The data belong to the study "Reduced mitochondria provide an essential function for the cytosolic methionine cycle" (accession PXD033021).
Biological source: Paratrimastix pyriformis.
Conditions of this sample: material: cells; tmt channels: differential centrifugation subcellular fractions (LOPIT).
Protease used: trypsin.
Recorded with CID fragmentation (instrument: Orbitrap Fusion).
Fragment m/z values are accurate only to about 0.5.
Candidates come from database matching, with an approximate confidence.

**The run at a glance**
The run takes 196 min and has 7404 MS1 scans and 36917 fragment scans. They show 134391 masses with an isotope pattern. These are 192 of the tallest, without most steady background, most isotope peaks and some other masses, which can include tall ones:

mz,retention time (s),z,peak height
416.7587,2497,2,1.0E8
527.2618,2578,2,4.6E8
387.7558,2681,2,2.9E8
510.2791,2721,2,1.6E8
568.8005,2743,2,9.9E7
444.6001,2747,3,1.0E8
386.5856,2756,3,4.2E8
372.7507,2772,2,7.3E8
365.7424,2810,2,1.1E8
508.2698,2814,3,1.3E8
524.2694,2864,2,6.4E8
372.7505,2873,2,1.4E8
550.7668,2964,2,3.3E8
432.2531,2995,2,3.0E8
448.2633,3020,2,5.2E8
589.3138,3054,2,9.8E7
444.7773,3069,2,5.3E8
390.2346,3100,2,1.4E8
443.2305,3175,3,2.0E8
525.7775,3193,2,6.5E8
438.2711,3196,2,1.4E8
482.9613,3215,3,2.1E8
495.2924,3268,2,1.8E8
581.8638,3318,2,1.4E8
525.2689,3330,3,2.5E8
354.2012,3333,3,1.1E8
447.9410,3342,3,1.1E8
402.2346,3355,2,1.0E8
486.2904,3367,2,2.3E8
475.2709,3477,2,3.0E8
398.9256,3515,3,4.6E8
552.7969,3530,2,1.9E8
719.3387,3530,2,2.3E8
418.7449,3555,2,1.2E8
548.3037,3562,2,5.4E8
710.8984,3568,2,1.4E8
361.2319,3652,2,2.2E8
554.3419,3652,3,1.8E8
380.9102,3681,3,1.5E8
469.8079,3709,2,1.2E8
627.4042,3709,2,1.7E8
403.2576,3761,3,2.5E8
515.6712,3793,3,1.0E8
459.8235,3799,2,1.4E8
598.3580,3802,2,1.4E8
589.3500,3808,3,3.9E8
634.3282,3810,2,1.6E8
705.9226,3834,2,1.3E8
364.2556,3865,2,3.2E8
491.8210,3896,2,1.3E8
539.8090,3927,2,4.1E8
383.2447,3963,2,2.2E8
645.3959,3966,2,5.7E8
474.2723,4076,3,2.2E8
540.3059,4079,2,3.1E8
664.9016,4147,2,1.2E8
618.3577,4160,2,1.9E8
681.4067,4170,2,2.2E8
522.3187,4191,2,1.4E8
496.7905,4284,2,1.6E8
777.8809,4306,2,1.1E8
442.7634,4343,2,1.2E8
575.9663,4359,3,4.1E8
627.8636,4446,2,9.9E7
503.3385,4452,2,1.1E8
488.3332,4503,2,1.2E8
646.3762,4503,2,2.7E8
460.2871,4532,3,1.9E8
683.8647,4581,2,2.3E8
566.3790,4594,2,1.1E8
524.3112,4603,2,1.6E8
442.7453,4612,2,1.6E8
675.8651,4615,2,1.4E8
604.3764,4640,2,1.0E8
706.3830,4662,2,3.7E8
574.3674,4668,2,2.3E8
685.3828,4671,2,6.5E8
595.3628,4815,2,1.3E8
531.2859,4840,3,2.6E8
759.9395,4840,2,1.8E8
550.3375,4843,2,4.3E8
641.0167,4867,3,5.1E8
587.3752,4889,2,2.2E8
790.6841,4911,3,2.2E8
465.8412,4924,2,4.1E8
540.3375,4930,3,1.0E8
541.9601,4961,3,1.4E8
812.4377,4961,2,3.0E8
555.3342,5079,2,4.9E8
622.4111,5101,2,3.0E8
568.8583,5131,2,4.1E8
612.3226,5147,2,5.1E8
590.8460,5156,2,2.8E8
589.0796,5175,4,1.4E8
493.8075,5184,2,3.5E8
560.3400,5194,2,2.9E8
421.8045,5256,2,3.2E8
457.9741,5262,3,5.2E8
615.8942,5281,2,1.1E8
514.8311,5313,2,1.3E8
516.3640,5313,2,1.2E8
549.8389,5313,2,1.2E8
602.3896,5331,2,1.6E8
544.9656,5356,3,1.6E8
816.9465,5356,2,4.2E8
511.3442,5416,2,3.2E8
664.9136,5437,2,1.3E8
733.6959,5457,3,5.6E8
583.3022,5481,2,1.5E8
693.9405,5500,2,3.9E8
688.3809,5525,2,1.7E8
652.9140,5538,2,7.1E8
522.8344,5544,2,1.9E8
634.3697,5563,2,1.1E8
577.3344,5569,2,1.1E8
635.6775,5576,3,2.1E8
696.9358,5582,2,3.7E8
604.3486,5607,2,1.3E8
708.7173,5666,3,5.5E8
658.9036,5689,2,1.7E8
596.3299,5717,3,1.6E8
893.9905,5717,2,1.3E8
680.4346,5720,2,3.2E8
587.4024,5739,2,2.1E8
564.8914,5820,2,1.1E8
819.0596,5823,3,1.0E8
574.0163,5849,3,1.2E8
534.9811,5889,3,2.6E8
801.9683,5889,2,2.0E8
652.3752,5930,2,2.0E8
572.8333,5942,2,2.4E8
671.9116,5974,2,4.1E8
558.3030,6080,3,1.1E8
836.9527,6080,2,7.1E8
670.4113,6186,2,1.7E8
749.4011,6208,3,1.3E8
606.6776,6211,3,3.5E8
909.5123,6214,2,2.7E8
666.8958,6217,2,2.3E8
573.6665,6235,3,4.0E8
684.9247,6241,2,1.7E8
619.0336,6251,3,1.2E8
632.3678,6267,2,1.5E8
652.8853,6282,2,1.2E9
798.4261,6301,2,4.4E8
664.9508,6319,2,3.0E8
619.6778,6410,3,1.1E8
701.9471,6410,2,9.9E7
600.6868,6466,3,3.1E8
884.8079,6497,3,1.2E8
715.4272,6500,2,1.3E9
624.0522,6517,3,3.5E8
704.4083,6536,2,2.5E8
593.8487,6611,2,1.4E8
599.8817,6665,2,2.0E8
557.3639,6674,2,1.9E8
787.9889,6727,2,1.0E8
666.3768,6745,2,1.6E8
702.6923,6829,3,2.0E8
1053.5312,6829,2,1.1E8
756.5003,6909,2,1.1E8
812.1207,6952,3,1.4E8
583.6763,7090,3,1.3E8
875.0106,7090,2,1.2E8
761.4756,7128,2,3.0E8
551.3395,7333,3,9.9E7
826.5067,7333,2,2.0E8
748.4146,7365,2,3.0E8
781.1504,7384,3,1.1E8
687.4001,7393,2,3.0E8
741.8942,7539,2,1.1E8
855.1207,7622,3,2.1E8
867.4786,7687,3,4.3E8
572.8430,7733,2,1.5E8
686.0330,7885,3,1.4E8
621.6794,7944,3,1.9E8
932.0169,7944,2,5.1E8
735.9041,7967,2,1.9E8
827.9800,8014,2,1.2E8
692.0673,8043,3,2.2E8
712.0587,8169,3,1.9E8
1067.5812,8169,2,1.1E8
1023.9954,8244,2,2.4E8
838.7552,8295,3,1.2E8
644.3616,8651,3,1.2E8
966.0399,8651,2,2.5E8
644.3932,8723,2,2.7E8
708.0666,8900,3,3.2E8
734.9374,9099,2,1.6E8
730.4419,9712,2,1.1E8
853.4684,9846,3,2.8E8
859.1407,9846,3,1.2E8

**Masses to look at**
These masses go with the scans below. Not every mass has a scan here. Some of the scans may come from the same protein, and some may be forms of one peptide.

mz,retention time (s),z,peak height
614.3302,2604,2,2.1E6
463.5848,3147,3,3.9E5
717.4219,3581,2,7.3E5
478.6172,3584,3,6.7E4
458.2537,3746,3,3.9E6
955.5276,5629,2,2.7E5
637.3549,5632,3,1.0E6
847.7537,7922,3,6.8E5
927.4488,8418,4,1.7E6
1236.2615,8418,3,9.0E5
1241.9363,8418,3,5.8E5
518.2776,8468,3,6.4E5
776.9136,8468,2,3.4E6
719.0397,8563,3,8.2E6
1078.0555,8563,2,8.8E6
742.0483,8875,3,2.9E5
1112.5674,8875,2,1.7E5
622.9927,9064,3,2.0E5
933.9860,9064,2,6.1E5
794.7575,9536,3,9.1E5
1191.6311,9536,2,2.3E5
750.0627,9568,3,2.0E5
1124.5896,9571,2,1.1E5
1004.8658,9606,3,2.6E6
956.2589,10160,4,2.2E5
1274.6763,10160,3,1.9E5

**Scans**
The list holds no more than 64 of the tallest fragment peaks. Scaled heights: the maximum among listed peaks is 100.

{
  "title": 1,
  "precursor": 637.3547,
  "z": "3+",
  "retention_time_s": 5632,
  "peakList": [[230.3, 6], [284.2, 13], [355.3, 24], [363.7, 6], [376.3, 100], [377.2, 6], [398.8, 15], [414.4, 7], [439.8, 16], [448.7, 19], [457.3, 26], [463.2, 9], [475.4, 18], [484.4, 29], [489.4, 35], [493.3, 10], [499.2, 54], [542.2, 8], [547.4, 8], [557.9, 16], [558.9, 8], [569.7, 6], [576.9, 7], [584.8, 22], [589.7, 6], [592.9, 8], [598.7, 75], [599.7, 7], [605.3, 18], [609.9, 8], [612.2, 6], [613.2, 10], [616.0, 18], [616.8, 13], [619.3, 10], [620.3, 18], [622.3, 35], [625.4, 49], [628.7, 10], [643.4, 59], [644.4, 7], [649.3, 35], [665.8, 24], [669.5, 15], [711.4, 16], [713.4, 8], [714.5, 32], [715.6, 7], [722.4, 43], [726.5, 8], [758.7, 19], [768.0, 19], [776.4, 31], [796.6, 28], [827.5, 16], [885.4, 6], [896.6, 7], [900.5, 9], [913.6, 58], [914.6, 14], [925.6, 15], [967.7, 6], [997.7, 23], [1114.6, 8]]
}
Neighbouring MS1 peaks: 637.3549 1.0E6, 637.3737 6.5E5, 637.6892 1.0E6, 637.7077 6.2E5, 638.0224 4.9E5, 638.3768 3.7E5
Putative peptide: [+229.1629]-VAVVAGTSAEM[+15.9949]C[+57.0215]LK[+229.1629]
Estimated probability: 0.99
Other candidates: none close
Protein: Narbonolide/10-deoxymethynolide synthase PikA1 (PAPYR_8948, A0ABQ8U9J5)
What each peak is:
376.3,y1
489.4,y2
649.3,y3
796.6,y4
398.8,y4^2+
925.6,y5
463.2,y5^2+
542.2,y7^2+
592.9,y8^2+
499.2,b3
669.5,b5
726.5,b6
363.7,b6^2+
827.5,b7
414.4,b7^2+
493.3,b9^2+
1114.6,b10
557.9,b10^2+
711.4,b12^2+
768.0,b13^2+
612.2,y9-H2O^2+
896.6,b8-H2O
967.7,b9-H2O
484.4,b9-H2O^2+
622.3,b11-H2O^2+
377.2,y1 M+1

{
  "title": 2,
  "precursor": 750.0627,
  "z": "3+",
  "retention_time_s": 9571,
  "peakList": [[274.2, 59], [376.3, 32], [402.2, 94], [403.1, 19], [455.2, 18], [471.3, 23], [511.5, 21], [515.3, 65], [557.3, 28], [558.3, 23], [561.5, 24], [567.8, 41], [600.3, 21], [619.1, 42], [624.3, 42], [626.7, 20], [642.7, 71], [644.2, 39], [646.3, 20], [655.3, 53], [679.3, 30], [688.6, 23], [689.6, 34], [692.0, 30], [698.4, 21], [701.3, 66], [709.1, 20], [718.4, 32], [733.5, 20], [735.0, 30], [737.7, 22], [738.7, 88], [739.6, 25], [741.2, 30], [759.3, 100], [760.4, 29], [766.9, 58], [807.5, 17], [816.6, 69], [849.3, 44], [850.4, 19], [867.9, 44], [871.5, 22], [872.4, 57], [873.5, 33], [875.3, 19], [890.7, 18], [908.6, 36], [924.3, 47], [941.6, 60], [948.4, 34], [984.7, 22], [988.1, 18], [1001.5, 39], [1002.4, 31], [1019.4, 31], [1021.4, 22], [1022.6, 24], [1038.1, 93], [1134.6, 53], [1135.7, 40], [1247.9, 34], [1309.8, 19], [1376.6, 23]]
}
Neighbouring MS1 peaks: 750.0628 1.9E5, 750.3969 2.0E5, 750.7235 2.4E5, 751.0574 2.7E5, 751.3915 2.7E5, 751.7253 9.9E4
Putative peptide: VYDETATQLLLEIDELQVR
Estimated probability: 0.99
Other candidates: none close
Protein: Narbonolide/10-deoxymethynolide synthase PikA1 (PAPYR_8948, A0ABQ8U9J5)
What each peak is:
274.2,y2
402.2,y3
515.3,y4
644.2,y5
759.3,y6
872.4,y7
1001.5,y8
735.0,y12^2+
871.5,y15^2+
679.3,b6
1021.4,b9
511.5,b9^2+
1134.6,b10
567.8,b10^2+
624.3,b11^2+
1376.6,b12
924.3,b16^2+
988.1,b17^2+
403.1,y3 M+1
760.4,y6 M+1
873.5,y7 M+1
1002.4,y8 M+1
1135.7,b10 M+1

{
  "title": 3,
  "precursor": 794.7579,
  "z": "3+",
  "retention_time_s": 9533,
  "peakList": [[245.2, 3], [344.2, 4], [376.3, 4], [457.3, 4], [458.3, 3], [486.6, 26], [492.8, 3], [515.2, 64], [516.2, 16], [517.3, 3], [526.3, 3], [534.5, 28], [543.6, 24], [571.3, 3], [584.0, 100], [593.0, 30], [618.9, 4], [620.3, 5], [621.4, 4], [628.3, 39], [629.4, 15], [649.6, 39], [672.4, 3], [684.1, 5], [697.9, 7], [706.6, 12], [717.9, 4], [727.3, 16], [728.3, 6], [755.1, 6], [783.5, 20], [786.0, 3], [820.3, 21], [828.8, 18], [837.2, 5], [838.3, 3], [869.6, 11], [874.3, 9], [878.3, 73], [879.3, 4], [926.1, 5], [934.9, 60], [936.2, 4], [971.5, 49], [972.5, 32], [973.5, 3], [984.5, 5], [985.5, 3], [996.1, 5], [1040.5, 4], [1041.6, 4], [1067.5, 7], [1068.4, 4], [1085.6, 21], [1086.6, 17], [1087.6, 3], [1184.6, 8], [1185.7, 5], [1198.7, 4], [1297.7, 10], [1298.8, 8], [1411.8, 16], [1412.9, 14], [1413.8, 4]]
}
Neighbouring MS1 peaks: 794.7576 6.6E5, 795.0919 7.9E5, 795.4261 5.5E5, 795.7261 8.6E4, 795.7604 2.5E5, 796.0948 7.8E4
Putative peptide: [+229.1629]-YEVSEFTVLNPFVLPNER
Estimated probability: 0.99
Other candidates: none close
Protein: Narbonolide/10-deoxymethynolide synthase PikA1 (PAPYR_8948, A0ABQ8U9J5)
What each peak is:
515.2,y4
628.3,y5
727.3,y6
874.3,y7
971.5,y8
486.6,y8^2+
543.6,y9^2+
1198.7,y10
621.4,b3
984.5,b6
1184.6,b8
593.0,b8^2+
1411.8,b10
706.6,b10^2+
755.1,b11^2+
828.8,b12^2+
878.3,b13^2+
934.9,b14^2+
649.6,y11^2+ or b9^2+
1085.6,y9 or b7
1297.7,y11 or b9
516.2,y4 M+1
629.4,y5 M+1
728.3,y6 M+1
972.5,y8 M+1
985.5,b6 M+1
1185.7,b8 M+1
1412.9,b10 M+1

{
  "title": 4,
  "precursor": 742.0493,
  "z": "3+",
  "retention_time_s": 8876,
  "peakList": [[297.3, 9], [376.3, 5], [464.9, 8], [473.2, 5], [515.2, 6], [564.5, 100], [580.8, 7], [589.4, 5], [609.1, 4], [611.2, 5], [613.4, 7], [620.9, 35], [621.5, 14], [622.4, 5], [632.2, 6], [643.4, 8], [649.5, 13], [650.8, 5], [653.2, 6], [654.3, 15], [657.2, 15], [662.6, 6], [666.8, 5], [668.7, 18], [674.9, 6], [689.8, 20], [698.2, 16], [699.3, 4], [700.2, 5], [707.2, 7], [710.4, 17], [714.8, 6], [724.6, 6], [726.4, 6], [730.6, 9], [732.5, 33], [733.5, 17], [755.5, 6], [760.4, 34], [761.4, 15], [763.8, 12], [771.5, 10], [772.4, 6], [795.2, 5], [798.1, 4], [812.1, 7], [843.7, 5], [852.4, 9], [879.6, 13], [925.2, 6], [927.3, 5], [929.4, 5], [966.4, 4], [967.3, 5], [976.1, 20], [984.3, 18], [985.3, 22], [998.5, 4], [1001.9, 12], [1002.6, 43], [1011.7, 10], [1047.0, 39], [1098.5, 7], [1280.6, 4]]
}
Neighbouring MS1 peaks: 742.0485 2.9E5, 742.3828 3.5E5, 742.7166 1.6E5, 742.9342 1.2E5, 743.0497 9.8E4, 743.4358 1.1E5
Putative peptide: [+229.1629]-FIAAQPAQALGDIC[+57.0215]YTAAN
Estimated probability: 0.90
Other candidates: none close
Protein: Narbonolide/10-deoxymethynolide synthase PikA1 (PAPYR_8948, A0ABQ8U9J5)
What each peak is:
376.3,y4
927.3,y8
984.3,y9
632.2,b4
760.4,b5
464.9,b7^2+
564.5,b9^2+
620.9,b10^2+
649.5,b11^2+
763.8,b13^2+
843.7,b14^2+
1047.0,b18^2+
698.2,b12-H2O^2+
1001.9,b17-H2O^2+
732.5,a5
761.4,b5 M+1

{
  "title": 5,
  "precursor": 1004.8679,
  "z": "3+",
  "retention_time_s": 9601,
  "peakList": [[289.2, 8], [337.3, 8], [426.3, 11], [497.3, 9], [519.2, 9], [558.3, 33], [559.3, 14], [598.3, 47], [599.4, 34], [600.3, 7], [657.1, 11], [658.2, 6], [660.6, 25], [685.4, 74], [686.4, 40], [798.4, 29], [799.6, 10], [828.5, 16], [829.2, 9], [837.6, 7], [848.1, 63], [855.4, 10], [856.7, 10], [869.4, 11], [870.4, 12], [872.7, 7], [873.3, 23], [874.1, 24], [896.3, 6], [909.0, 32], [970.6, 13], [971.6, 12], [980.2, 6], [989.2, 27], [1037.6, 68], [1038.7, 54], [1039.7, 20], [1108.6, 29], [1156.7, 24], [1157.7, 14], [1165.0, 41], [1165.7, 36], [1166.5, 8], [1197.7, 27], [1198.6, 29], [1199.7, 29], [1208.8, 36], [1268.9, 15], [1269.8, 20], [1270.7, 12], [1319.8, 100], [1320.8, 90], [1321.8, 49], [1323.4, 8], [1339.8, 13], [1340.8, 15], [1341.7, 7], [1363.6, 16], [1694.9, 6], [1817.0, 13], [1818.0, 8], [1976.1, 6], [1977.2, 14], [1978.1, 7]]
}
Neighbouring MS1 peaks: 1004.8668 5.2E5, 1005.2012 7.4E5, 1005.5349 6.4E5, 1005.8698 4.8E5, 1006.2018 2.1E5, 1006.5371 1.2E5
Putative peptide: [+229.1629]-SQIPSLDWYPGSLAAC[+57.0215]PAALSPLVNR
Estimated probability: 0.99
Other candidates: none close
Protein: Narbonolide/10-deoxymethynolide synthase PikA1 (PAPYR_8948, A0ABQ8U9J5)
What each peak is:
289.2,y2
598.3,y5
685.4,y6
798.4,y7
1037.6,y10
1197.7,y11
1268.9,y12
1339.8,y13
558.3,b3
970.6,b7
1156.7,b8
1319.8,b9
660.6,b9^2+
873.3,b14^2+
1976.1,b16
1165.0,b20^2+
828.5,b13-H2O^2+
559.3,b3 M+1
686.4,y6 M+1
799.6,y7 M+1
1038.7,y10 M+1
1157.7,b8 M+1
1320.8,b9 M+1

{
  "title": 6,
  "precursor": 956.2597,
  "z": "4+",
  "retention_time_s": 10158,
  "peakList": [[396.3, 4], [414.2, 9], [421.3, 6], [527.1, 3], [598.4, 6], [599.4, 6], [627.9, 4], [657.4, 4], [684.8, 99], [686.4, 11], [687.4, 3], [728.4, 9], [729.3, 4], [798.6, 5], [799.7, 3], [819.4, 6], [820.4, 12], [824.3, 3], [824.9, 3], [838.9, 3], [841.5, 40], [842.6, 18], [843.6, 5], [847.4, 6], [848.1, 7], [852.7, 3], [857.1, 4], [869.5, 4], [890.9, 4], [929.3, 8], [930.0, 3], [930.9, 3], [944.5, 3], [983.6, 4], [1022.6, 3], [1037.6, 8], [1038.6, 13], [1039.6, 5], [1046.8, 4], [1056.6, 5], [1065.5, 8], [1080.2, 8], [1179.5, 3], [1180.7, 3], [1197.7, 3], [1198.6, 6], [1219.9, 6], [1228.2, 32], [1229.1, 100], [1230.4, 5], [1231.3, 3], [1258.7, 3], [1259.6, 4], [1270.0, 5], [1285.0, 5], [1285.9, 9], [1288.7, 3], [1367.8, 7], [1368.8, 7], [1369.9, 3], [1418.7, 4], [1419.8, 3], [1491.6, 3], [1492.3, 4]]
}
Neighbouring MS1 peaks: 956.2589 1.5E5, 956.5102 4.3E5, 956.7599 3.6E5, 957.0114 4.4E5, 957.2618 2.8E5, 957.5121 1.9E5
Against scan 5, the neutral mass is about 809.43 Da heavier. Recurring here: scan 5's y5, y7, y10 and y11. Moved by the same mass: that scan's b3 to 1367.8 (b12 here).
Putative peptide: [+229.1629]-TSPAAALPTSQIPSLDWYPGSLAAC[+57.0215]PAALSPLVNR
Estimated probability: 0.90
Other candidates: none close
Protein: Narbonolide/10-deoxymethynolide synthase PikA1 (PAPYR_8948, A0ABQ8U9J5)
What each peak is:
598.4,y5
798.6,y7
869.5,y8
1037.6,y10
1197.7,y11
599.4,y11^2+
847.4,y17^2+
1228.2,y23^2+
657.4,b5
728.4,b6
841.5,b7
1367.8,b12
684.8,b12^2+
983.6,b17^2+
729.3,b6 M+1
799.7,y7 M+1
842.6,b7 M+1
1368.8,b12 M+1

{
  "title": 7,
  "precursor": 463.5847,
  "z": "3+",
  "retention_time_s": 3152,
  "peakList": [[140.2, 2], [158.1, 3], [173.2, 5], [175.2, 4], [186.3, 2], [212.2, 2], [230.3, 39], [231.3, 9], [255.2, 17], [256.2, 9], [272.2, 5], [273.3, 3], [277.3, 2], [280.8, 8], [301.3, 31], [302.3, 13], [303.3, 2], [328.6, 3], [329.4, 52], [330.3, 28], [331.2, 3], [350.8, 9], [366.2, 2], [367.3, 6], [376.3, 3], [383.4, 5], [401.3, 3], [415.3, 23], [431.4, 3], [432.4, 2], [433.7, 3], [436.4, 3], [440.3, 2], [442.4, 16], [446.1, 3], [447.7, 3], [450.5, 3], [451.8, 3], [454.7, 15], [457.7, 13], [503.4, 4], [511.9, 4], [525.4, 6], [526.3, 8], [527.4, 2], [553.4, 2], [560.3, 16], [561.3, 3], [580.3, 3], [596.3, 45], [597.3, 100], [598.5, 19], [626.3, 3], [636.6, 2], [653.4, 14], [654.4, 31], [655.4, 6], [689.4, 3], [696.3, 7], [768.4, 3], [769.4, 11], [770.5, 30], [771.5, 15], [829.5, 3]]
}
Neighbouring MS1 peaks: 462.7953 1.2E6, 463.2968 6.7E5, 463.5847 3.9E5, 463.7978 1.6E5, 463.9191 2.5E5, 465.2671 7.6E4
Putative peptide: [+229.1629]-HWM[+15.9949]EPSK[+229.1629]
Estimated probability: 0.90
Other candidates: none close
Protein: Narbonolide/10-deoxymethynolide synthase PikA1 (PAPYR_8948, A0ABQ8U9J5)
What each peak is:
376.3,y1
560.3,y3
689.4,y4
511.9,y6^2+
367.3,b1
553.4,b2
350.8,b3^2+
829.5,b4
415.3,b4^2+
454.7,b5-H2O^2+
525.4,a2
457.7,parent-H2O^3+
561.3,y3 M+1

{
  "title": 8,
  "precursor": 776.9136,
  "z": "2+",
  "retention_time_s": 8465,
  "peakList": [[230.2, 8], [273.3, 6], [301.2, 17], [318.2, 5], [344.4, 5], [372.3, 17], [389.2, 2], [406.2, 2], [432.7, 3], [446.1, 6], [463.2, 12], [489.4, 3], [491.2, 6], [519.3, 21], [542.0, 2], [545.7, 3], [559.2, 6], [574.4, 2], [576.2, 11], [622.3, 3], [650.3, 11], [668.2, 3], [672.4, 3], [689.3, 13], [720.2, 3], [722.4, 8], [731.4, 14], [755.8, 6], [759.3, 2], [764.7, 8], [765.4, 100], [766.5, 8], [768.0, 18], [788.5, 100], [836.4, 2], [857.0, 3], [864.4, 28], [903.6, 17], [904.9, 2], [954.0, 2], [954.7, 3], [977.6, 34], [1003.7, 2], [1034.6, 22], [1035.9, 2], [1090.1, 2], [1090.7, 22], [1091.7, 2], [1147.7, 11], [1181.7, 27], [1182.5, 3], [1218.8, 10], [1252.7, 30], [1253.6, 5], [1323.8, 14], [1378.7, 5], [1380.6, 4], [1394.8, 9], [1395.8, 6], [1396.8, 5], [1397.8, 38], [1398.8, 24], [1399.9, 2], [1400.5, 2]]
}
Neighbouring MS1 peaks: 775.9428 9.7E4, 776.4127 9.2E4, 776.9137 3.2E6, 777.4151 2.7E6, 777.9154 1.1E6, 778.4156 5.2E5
Putative peptide: [+229.1629]-AAFMDVLLGAC[+57.0215]R
Estimated probability: 0.99
Other candidates: none close
Protein: Narbonolide/10-deoxymethynolide synthase PikA1 (PAPYR_8948, A0ABQ8U9J5)
What each peak is:
406.2,y3
463.2,y4
576.2,y5
689.3,y6
788.5,y7
903.6,y8
1034.6,y9
1181.7,y10
1252.7,y11
301.2,b1
372.3,b2
519.3,b3
650.3,b4
765.4,b5
864.4,b6
977.6,b7
1090.7,b8
1147.7,b9
1218.8,b10
1378.7,b11
318.2,y2-NH3
389.2,y3-NH3
446.1,y4-NH3
559.2,y5-NH3
672.4,y6-NH3
273.3,a1
344.4,a2
491.2,a3
622.3,a4
768.0,parent-H2O^2+
766.5,b5 M+1
1091.7,b8 M+1
1182.5,y10 M+1
1253.6,y11 M+1

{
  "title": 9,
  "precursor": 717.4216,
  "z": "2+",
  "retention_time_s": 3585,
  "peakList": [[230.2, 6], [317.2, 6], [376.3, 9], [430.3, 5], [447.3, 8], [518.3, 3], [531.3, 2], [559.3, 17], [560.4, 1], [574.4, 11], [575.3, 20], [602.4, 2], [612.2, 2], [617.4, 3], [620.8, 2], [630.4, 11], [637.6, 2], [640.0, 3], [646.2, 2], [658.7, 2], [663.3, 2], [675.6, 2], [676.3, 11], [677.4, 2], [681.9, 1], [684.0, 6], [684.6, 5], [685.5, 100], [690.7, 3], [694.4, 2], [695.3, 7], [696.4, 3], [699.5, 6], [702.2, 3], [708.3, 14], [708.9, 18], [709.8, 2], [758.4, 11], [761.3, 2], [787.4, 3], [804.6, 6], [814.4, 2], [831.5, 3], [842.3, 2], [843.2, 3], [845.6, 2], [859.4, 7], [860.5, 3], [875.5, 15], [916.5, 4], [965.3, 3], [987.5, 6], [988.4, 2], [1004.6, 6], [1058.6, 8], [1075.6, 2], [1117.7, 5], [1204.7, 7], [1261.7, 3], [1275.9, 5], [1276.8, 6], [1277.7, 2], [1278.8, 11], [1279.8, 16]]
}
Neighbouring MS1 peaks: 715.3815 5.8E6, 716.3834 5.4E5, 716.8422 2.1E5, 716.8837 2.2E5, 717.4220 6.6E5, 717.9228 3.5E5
Putative peptide: [+229.1629]-SLEAQTGAAK[+229.1629]
Estimated probability: 0.99
Other candidates: none close
Protein: Narbonolide/10-deoxymethynolide synthase PikA1 (PAPYR_8948, A0ABQ8U9J5)
What each peak is:
376.3,y1
447.3,y2
518.3,y3
575.3,y4
676.3,y5
804.6,y6
875.5,y7
1004.6,y8
1117.7,y9
317.2,b1
559.3,b3
630.4,b4
758.4,b5
859.4,b6
916.5,b7
1058.6,b9
787.4,y6-NH3
531.3,a3
602.4,a4
831.5,a6
708.3,parent-H2O^2+
560.4,b3 M+1
677.4,y5 M+1
860.5,b6 M+1

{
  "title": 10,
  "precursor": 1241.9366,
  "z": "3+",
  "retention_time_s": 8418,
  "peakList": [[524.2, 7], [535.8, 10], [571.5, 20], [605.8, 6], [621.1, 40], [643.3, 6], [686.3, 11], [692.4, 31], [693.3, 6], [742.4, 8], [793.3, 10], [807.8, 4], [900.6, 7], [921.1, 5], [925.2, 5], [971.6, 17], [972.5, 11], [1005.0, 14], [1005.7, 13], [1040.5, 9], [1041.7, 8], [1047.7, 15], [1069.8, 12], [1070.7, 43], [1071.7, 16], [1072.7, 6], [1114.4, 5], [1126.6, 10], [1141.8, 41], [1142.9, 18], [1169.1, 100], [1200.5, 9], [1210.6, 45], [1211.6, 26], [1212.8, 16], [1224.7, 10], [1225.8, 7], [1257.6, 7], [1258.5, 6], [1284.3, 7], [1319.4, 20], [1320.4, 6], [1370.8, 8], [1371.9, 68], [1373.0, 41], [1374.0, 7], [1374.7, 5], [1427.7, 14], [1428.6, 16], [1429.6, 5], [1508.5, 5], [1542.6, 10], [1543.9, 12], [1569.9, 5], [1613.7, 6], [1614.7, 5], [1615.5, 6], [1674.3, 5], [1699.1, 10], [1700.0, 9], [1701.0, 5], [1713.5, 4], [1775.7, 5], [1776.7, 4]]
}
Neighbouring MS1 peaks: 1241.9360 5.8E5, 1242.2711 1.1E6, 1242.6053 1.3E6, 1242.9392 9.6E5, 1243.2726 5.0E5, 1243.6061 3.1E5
Putative peptide: [+229.1629]-VISNVTGAVAVM[+15.9949]PTEPAQVADGC[+57.0215]PC[+57.0215]C[+57.0215]TPAYWR isolated at M+1
Estimated probability: 0.80
Other candidates: [+229.1629]-VISNVTGAVAVM[+15.9949]PTEPAQ[+0.9840]VADGC[+57.0215]PC[+57.0215]C[+57.0215]TPAYWR (confidence 0.05)
The extra dalton could be deamidation or an isotope peak.
Protein: Narbonolide/10-deoxymethynolide synthase PikA1 (PAPYR_8948, A0ABQ8U9J5)
What each peak is (first sequence):
524.2,y3
692.4,y5
793.3,y6
1210.6,y9
605.8,y9^2+
1427.7,y11
1542.6,y12
1613.7,y13
921.1,y15^2+
1005.0,y17^2+
1069.8,y18^2+
742.4,b5
900.6,b7
971.6,b8
1070.7,b9
1141.8,b10
571.5,b10^2+
621.1,b11^2+
693.3,y5 M+1
972.5,b8 M+1
1071.7,b9 M+1
1142.9,b10 M+1
1211.6,y9 M+1
1428.6,y11 M+1
1614.7,y13 M+1

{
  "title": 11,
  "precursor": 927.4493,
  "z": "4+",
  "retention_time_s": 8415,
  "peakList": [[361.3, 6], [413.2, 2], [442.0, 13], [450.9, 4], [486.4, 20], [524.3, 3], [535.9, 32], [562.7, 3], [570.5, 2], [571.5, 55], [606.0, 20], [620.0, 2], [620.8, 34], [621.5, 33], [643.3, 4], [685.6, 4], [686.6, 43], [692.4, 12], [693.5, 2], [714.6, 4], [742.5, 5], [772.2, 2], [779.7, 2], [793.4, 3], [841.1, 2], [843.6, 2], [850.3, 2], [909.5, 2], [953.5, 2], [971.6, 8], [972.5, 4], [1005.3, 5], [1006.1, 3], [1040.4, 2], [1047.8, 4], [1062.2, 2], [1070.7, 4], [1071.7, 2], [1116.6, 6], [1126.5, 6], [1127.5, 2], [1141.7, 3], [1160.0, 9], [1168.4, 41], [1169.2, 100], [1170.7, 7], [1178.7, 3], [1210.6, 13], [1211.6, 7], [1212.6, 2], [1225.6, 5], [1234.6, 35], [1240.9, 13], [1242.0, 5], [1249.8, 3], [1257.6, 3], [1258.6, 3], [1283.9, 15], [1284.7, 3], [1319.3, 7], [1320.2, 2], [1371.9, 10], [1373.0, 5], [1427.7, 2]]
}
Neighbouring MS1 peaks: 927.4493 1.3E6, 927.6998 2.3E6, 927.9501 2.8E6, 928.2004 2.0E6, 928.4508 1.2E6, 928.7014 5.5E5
Putative peptide: [+229.1629]-VISNVTGAVAVMPTEPAQVADGC[+57.0215]PC[+57.0215]C[+57.0215]TPAYWR
Estimated probability: 0.99
Other candidates: none close
Protein: Narbonolide/10-deoxymethynolide synthase PikA1 (PAPYR_8948, A0ABQ8U9J5)
What each peak is:
361.3,y2
524.3,y3
692.4,y5
793.4,y6
953.5,y7
1210.6,y9
606.0,y9^2+
1427.7,y11
1168.4,y20^2+
1283.9,y22^2+
1319.3,y23^2+
742.5,b5
843.6,b6
971.6,b8
486.4,b8^2+
1070.7,b9
535.9,b9^2+
1141.7,b10
571.5,b10^2+
1240.9,b11
1371.9,b12
686.6,b12^2+
1047.8,b19^2+
442.0,b7-H2O^2+
693.5,y5 M+1
972.5,b8 M+1
1071.7,b9 M+1
1211.6,y9 M+1
1242.0,b11 M+1
1373.0,b12 M+1

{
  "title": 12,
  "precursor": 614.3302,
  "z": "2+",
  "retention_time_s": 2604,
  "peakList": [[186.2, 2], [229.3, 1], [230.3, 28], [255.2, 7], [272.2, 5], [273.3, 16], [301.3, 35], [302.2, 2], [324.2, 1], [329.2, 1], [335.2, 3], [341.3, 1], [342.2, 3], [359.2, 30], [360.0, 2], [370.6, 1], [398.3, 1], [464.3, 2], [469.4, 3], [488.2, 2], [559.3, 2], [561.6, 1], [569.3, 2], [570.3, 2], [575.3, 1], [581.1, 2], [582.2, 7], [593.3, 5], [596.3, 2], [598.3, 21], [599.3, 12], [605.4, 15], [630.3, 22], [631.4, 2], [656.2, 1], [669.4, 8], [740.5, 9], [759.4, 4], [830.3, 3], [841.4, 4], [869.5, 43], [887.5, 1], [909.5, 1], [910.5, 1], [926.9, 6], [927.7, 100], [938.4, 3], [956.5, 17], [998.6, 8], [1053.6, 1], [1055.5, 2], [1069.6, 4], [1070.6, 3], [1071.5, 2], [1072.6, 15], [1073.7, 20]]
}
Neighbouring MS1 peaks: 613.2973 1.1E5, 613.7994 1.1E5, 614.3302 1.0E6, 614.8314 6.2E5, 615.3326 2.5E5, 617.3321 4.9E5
Putative peptide: [+229.1629]-APAEAAESPR
Estimated probability: 0.99
Other candidates: none close
Protein: Narbonolide/10-deoxymethynolide synthase PikA1 (PAPYR_8948, A0ABQ8U9J5)
What each peak is:
272.2,y2
359.2,y3
559.3,y5
630.3,y6
759.4,y7
830.3,y8
927.7,y9
301.3,b1
469.4,b3
598.3,b4
669.4,b5
740.5,b6
869.5,b7
956.5,b8
1053.6,b9
255.2,y2-NH3
342.2,y3-NH3
938.4,b8-H2O
273.3,a1
570.3,a4
841.4,a7
605.4,parent-H2O^2+
360.0,y3 M+1
631.4,y6 M+1

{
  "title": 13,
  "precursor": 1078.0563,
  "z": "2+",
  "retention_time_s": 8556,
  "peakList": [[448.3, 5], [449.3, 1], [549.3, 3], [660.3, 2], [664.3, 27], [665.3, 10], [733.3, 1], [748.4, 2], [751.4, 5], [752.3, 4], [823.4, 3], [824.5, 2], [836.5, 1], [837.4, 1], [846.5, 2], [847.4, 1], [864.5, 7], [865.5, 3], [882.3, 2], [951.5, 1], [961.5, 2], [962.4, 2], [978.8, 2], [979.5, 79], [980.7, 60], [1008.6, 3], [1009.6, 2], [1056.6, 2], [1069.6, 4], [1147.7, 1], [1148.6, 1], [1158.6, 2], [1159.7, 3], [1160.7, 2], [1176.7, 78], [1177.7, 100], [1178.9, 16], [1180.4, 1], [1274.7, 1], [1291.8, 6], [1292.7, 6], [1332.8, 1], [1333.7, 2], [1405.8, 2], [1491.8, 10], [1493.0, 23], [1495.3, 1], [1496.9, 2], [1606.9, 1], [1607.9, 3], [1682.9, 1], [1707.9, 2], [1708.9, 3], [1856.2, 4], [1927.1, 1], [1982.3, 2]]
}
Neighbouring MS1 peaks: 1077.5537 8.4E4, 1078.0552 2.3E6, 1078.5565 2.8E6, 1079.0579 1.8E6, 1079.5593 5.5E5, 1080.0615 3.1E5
Putative peptide: [+229.1629]-AFTDSIDPAGQYWSLVR
Estimated probability: 0.99
Other candidates: none close
Protein: Narbonolide/10-deoxymethynolide synthase PikA1 (PAPYR_8948, A0ABQ8U9J5)
What each peak is:
823.4,y6
1008.6,y8
1176.7,y10
1291.8,y11
1491.8,y13
448.3,b2
549.3,b3
664.3,b4
751.4,b5
864.5,b6
979.5,b7
1147.7,b9
1332.8,b11
1159.7,y10-NH3
961.5,b7-H2O
962.4,b7-NH3
449.3,b2 M+1
665.3,b4 M+1
824.5,y6 M+1
865.5,b6 M+1
980.7,b7 M+1
1009.6,y8 M+1
1148.6,b9 M+1
1160.7,y10-NH3 M+1
1292.7,y11 M+1

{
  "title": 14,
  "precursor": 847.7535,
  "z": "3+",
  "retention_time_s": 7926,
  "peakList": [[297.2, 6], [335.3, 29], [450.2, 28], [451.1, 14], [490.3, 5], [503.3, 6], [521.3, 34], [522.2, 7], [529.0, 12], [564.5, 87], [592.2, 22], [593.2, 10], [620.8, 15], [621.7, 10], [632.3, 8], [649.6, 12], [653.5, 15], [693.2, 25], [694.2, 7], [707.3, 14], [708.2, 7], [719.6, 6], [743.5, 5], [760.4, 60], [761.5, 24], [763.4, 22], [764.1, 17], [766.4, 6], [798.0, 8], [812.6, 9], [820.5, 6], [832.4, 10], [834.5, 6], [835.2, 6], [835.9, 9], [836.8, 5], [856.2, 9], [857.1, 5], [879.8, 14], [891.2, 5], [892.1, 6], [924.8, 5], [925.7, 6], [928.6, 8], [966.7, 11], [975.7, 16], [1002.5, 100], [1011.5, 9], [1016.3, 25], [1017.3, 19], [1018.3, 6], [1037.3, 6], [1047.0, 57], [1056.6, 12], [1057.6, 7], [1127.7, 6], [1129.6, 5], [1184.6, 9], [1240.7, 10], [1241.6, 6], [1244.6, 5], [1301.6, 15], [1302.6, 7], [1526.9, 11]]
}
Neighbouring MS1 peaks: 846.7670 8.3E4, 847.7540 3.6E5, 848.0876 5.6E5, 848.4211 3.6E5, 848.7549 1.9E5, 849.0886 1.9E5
Relative to scan 4, this peptide measures about 317.11 Da heavier. Shared peaks include scan 4's b4, b5, b9^2+, b10^2+, b11^2+, b13^2+ and b18^2+. Shifted by that mass: scan 4's y4 to 693.2 (y6 here), y8 to 1244.6 (y10 here), y9 to 1301.6 (y11 here).
Putative peptide: [+229.1629]-FIAAQPAQALGDIC[+57.0215]YTAAN[+0.9840]C[+57.0215]R
Estimated probability: 0.95
Other candidates: none close
Protein: Narbonolide/10-deoxymethynolide synthase PikA1 (PAPYR_8948, A0ABQ8U9J5)
What each peak is:
335.3,y2
450.2,y3
521.3,y4
592.2,y5
693.2,y6
1016.3,y8
1129.6,y9
1244.6,y10
1301.6,y11
490.3,b2
632.3,b4
760.4,b5
928.6,b7
1056.6,b8
529.0,b8^2+
1127.7,b9
564.5,b9^2+
1240.7,b10
620.8,b10^2+
649.6,b11^2+
763.4,b13^2+
975.7,b16^2+
1011.5,b17^2+
1047.0,b18^2+
966.7,b16-H2O^2+
1002.5,b17-H2O^2+
522.2,y4 M+1
593.2,y5 M+1
694.2,y6 M+1
761.5,b5 M+1
1017.3,y8 M+1
1057.6,b8 M+1
1241.6,b10 M+1
1302.6,y11 M+1

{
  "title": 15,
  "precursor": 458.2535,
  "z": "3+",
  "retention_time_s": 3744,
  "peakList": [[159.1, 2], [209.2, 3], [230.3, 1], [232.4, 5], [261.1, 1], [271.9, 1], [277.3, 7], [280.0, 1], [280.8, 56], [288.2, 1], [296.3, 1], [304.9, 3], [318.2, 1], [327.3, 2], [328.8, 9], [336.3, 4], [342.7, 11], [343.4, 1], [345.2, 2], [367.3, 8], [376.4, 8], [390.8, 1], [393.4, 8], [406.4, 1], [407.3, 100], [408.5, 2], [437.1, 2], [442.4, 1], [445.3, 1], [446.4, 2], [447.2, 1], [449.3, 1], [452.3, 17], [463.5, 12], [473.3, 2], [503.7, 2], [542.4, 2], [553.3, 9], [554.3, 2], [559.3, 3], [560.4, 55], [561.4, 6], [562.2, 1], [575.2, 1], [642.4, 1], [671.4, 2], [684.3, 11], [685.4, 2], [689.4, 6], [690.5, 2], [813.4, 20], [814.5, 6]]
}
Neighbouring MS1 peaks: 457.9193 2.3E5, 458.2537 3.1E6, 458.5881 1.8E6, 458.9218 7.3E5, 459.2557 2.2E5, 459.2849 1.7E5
Against scan 7, this peptide measures about 15.99 Da lighter. The peaks in common include that scan's b1, b2, y1, y3 and y4. Shifted by that mass, divided by the ion's charge: that scan's b3^2+ to 342.7, b4 to 813.4, b4^2+ to 407.3.
Putative peptide: [+229.1629]-HWMEPSK[+229.1629]
Estimated probability: 0.99
Other candidates: none close
Protein: Narbonolide/10-deoxymethynolide synthase PikA1 (PAPYR_8948, A0ABQ8U9J5)
What each peak is:
376.4,y1
463.5,y2
232.4,y2^2+
560.4,y3
280.8,y3^2+
689.4,y4
345.2,y4^2+
367.3,b1
553.3,b2
277.3,b2^2+
684.3,b3
342.7,b3^2+
813.4,b4
407.3,b4^2+
446.4,y2-NH3
542.4,y3-H2O
336.3,y4-H2O^2+
452.3,parent-H2O^3+
159.1,immonium W
554.3,b2 M+1
561.4,y3 M+1
685.4,b3 M+1
690.5,y4 M+1
814.5,b4 M+1

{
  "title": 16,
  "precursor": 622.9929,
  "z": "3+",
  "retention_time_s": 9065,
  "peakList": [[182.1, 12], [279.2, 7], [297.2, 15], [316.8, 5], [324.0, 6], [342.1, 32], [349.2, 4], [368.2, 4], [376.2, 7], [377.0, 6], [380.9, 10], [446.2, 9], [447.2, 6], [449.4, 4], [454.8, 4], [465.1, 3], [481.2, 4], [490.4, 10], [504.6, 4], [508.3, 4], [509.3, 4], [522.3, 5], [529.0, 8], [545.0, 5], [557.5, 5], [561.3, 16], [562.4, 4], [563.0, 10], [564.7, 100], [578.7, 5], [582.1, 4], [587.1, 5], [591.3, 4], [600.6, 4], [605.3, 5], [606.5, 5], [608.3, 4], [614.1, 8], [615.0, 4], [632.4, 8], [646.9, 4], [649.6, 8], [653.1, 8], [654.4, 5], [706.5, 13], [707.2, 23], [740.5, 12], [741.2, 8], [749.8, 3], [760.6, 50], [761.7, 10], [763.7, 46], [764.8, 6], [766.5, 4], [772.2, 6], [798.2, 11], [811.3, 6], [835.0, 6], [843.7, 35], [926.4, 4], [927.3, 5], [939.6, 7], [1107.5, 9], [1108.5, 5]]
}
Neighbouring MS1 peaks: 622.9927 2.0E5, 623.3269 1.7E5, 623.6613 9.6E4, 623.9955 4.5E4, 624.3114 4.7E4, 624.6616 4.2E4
Relative to scan 4, this peptide measures about 357.17 Da lighter. Shared peaks include scan 4's b4, b5, b9^2+, b13^2+ and b14^2+.
Putative peptide: [+229.1629]-FIAAQPAQALGDIC[+57.0215]Y
Estimated probability: 0.99
Other candidates: none close
Protein: Narbonolide/10-deoxymethynolide synthase PikA1 (PAPYR_8948, A0ABQ8U9J5)
What each peak is:
182.1,y1
342.1,y2
740.5,y6
811.3,y7
1107.5,y10
490.4,b2
561.3,b3
632.4,b4
760.6,b5
380.9,b5^2+
529.0,b8^2+
564.7,b9^2+
707.2,b12^2+
763.7,b13^2+
843.7,b14^2+
349.2,a1
562.4,b3 M+1
761.7,b5 M+1
1108.5,y10 M+1

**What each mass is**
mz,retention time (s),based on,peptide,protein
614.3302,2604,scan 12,[+229.1629]-APAEAAESPR,Narbonolide/10-deoxymethynolide synthase PikA1 (A0ABQ8U9J5)
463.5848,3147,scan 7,[+229.1629]-HWM[+15.9949]EPSK[+229.1629],Narbonolide/10-deoxymethynolide synthase PikA1 (A0ABQ8U9J5)
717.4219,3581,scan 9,[+229.1629]-SLEAQTGAAK[+229.1629],Narbonolide/10-deoxymethynolide synthase PikA1 (A0ABQ8U9J5)
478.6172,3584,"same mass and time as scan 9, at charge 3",[+229.1629]-SLEAQTGAAK[+229.1629],Narbonolide/10-deoxymethynolide synthase PikA1 (A0ABQ8U9J5)
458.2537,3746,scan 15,[+229.1629]-HWMEPSK[+229.1629],Narbonolide/10-deoxymethynolide synthase PikA1 (A0ABQ8U9J5)
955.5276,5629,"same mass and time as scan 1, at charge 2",[+229.1629]-VAVVAGTSAEM[+15.9949]C[+57.0215]LK[+229.1629],Narbonolide/10-deoxymethynolide synthase PikA1 (A0ABQ8U9J5)
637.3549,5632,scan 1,[+229.1629]-VAVVAGTSAEM[+15.9949]C[+57.0215]LK[+229.1629],Narbonolide/10-deoxymethynolide synthase PikA1 (A0ABQ8U9J5)
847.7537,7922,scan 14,[+229.1629]-FIAAQPAQALGDIC[+57.0215]YTAAN[+0.9840]C[+57.0215]R,Narbonolide/10-deoxymethynolide synthase PikA1 (A0ABQ8U9J5)
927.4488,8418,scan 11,[+229.1629]-VISNVTGAVAVMPTEPAQVADGC[+57.0215]PC[+57.0215]C[+57.0215]TPAYWR,Narbonolide/10-deoxymethynolide synthase PikA1 (A0ABQ8U9J5)
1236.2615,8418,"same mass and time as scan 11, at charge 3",[+229.1629]-VISNVTGAVAVMPTEPAQVADGC[+57.0215]PC[+57.0215]C[+57.0215]TPAYWR,Narbonolide/10-deoxymethynolide synthase PikA1 (A0ABQ8U9J5)
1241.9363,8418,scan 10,[+229.1629]-VISNVTGAVAVM[+15.9949]PTEPAQVADGC[+57.0215]PC[+57.0215]C[+57.0215]TPAYWR isolated at M+1 (uncertain),Narbonolide/10-deoxymethynolide synthase PikA1 (A0ABQ8U9J5)
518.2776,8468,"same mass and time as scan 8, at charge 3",[+229.1629]-AAFMDVLLGAC[+57.0215]R,Narbonolide/10-deoxymethynolide synthase PikA1 (A0ABQ8U9J5)
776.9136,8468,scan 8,[+229.1629]-AAFMDVLLGAC[+57.0215]R,Narbonolide/10-deoxymethynolide synthase PikA1 (A0ABQ8U9J5)
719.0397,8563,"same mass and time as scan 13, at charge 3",[+229.1629]-AFTDSIDPAGQYWSLVR,Narbonolide/10-deoxymethynolide synthase PikA1 (A0ABQ8U9J5)
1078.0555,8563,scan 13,[+229.1629]-AFTDSIDPAGQYWSLVR,Narbonolide/10-deoxymethynolide synthase PikA1 (A0ABQ8U9J5)
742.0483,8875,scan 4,[+229.1629]-FIAAQPAQALGDIC[+57.0215]YTAAN,Narbonolide/10-deoxymethynolide synthase PikA1 (A0ABQ8U9J5)
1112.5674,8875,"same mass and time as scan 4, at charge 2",[+229.1629]-FIAAQPAQALGDIC[+57.0215]YTAAN,Narbonolide/10-deoxymethynolide synthase PikA1 (A0ABQ8U9J5)
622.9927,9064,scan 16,[+229.1629]-FIAAQPAQALGDIC[+57.0215]Y,Narbonolide/10-deoxymethynolide synthase PikA1 (A0ABQ8U9J5)
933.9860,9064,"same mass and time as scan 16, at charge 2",[+229.1629]-FIAAQPAQALGDIC[+57.0215]Y,Narbonolide/10-deoxymethynolide synthase PikA1 (A0ABQ8U9J5)
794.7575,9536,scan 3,[+229.1629]-YEVSEFTVLNPFVLPNER,Narbonolide/10-deoxymethynolide synthase PikA1 (A0ABQ8U9J5)
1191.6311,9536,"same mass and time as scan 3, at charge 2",[+229.1629]-YEVSEFTVLNPFVLPNER,Narbonolide/10-deoxymethynolide synthase PikA1 (A0ABQ8U9J5)
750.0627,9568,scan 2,VYDETATQLLLEIDELQVR,Narbonolide/10-deoxymethynolide synthase PikA1 (A0ABQ8U9J5)
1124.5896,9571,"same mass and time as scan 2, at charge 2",VYDETATQLLLEIDELQVR,Narbonolide/10-deoxymethynolide synthase PikA1 (A0ABQ8U9J5)
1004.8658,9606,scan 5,[+229.1629]-SQIPSLDWYPGSLAAC[+57.0215]PAALSPLVNR,Narbonolide/10-deoxymethynolide synthase PikA1 (A0ABQ8U9J5)
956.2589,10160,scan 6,[+229.1629]-TSPAAALPTSQIPSLDWYPGSLAAC[+57.0215]PAALSPLVNR,Narbonolide/10-deoxymethynolide synthase PikA1 (A0ABQ8U9J5)
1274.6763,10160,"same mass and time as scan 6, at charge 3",[+229.1629]-TSPAAALPTSQIPSLDWYPGSLAAC[+57.0215]PAALSPLVNR,Narbonolide/10-deoxymethynolide synthase PikA1 (A0ABQ8U9J5)

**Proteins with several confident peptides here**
- Scans 1, 2, 3, 4, 5, 6, 7, 8, 9, 10, 11, 12, 13, 14, 15 and 16: 14 peptides of Narbonolide/10-deoxymethynolide synthase PikA1 (PAPYR_8948, A0ABQ8U9J5). These scans cover residues 3298-3318, 3327-3340, 3484-3493, 3593-3624, 3737-3743, 3803-3814, 3826-3843, 4001-4017, 4034-4052, 4062-4071 and 4100-4134 of its 17079 residues.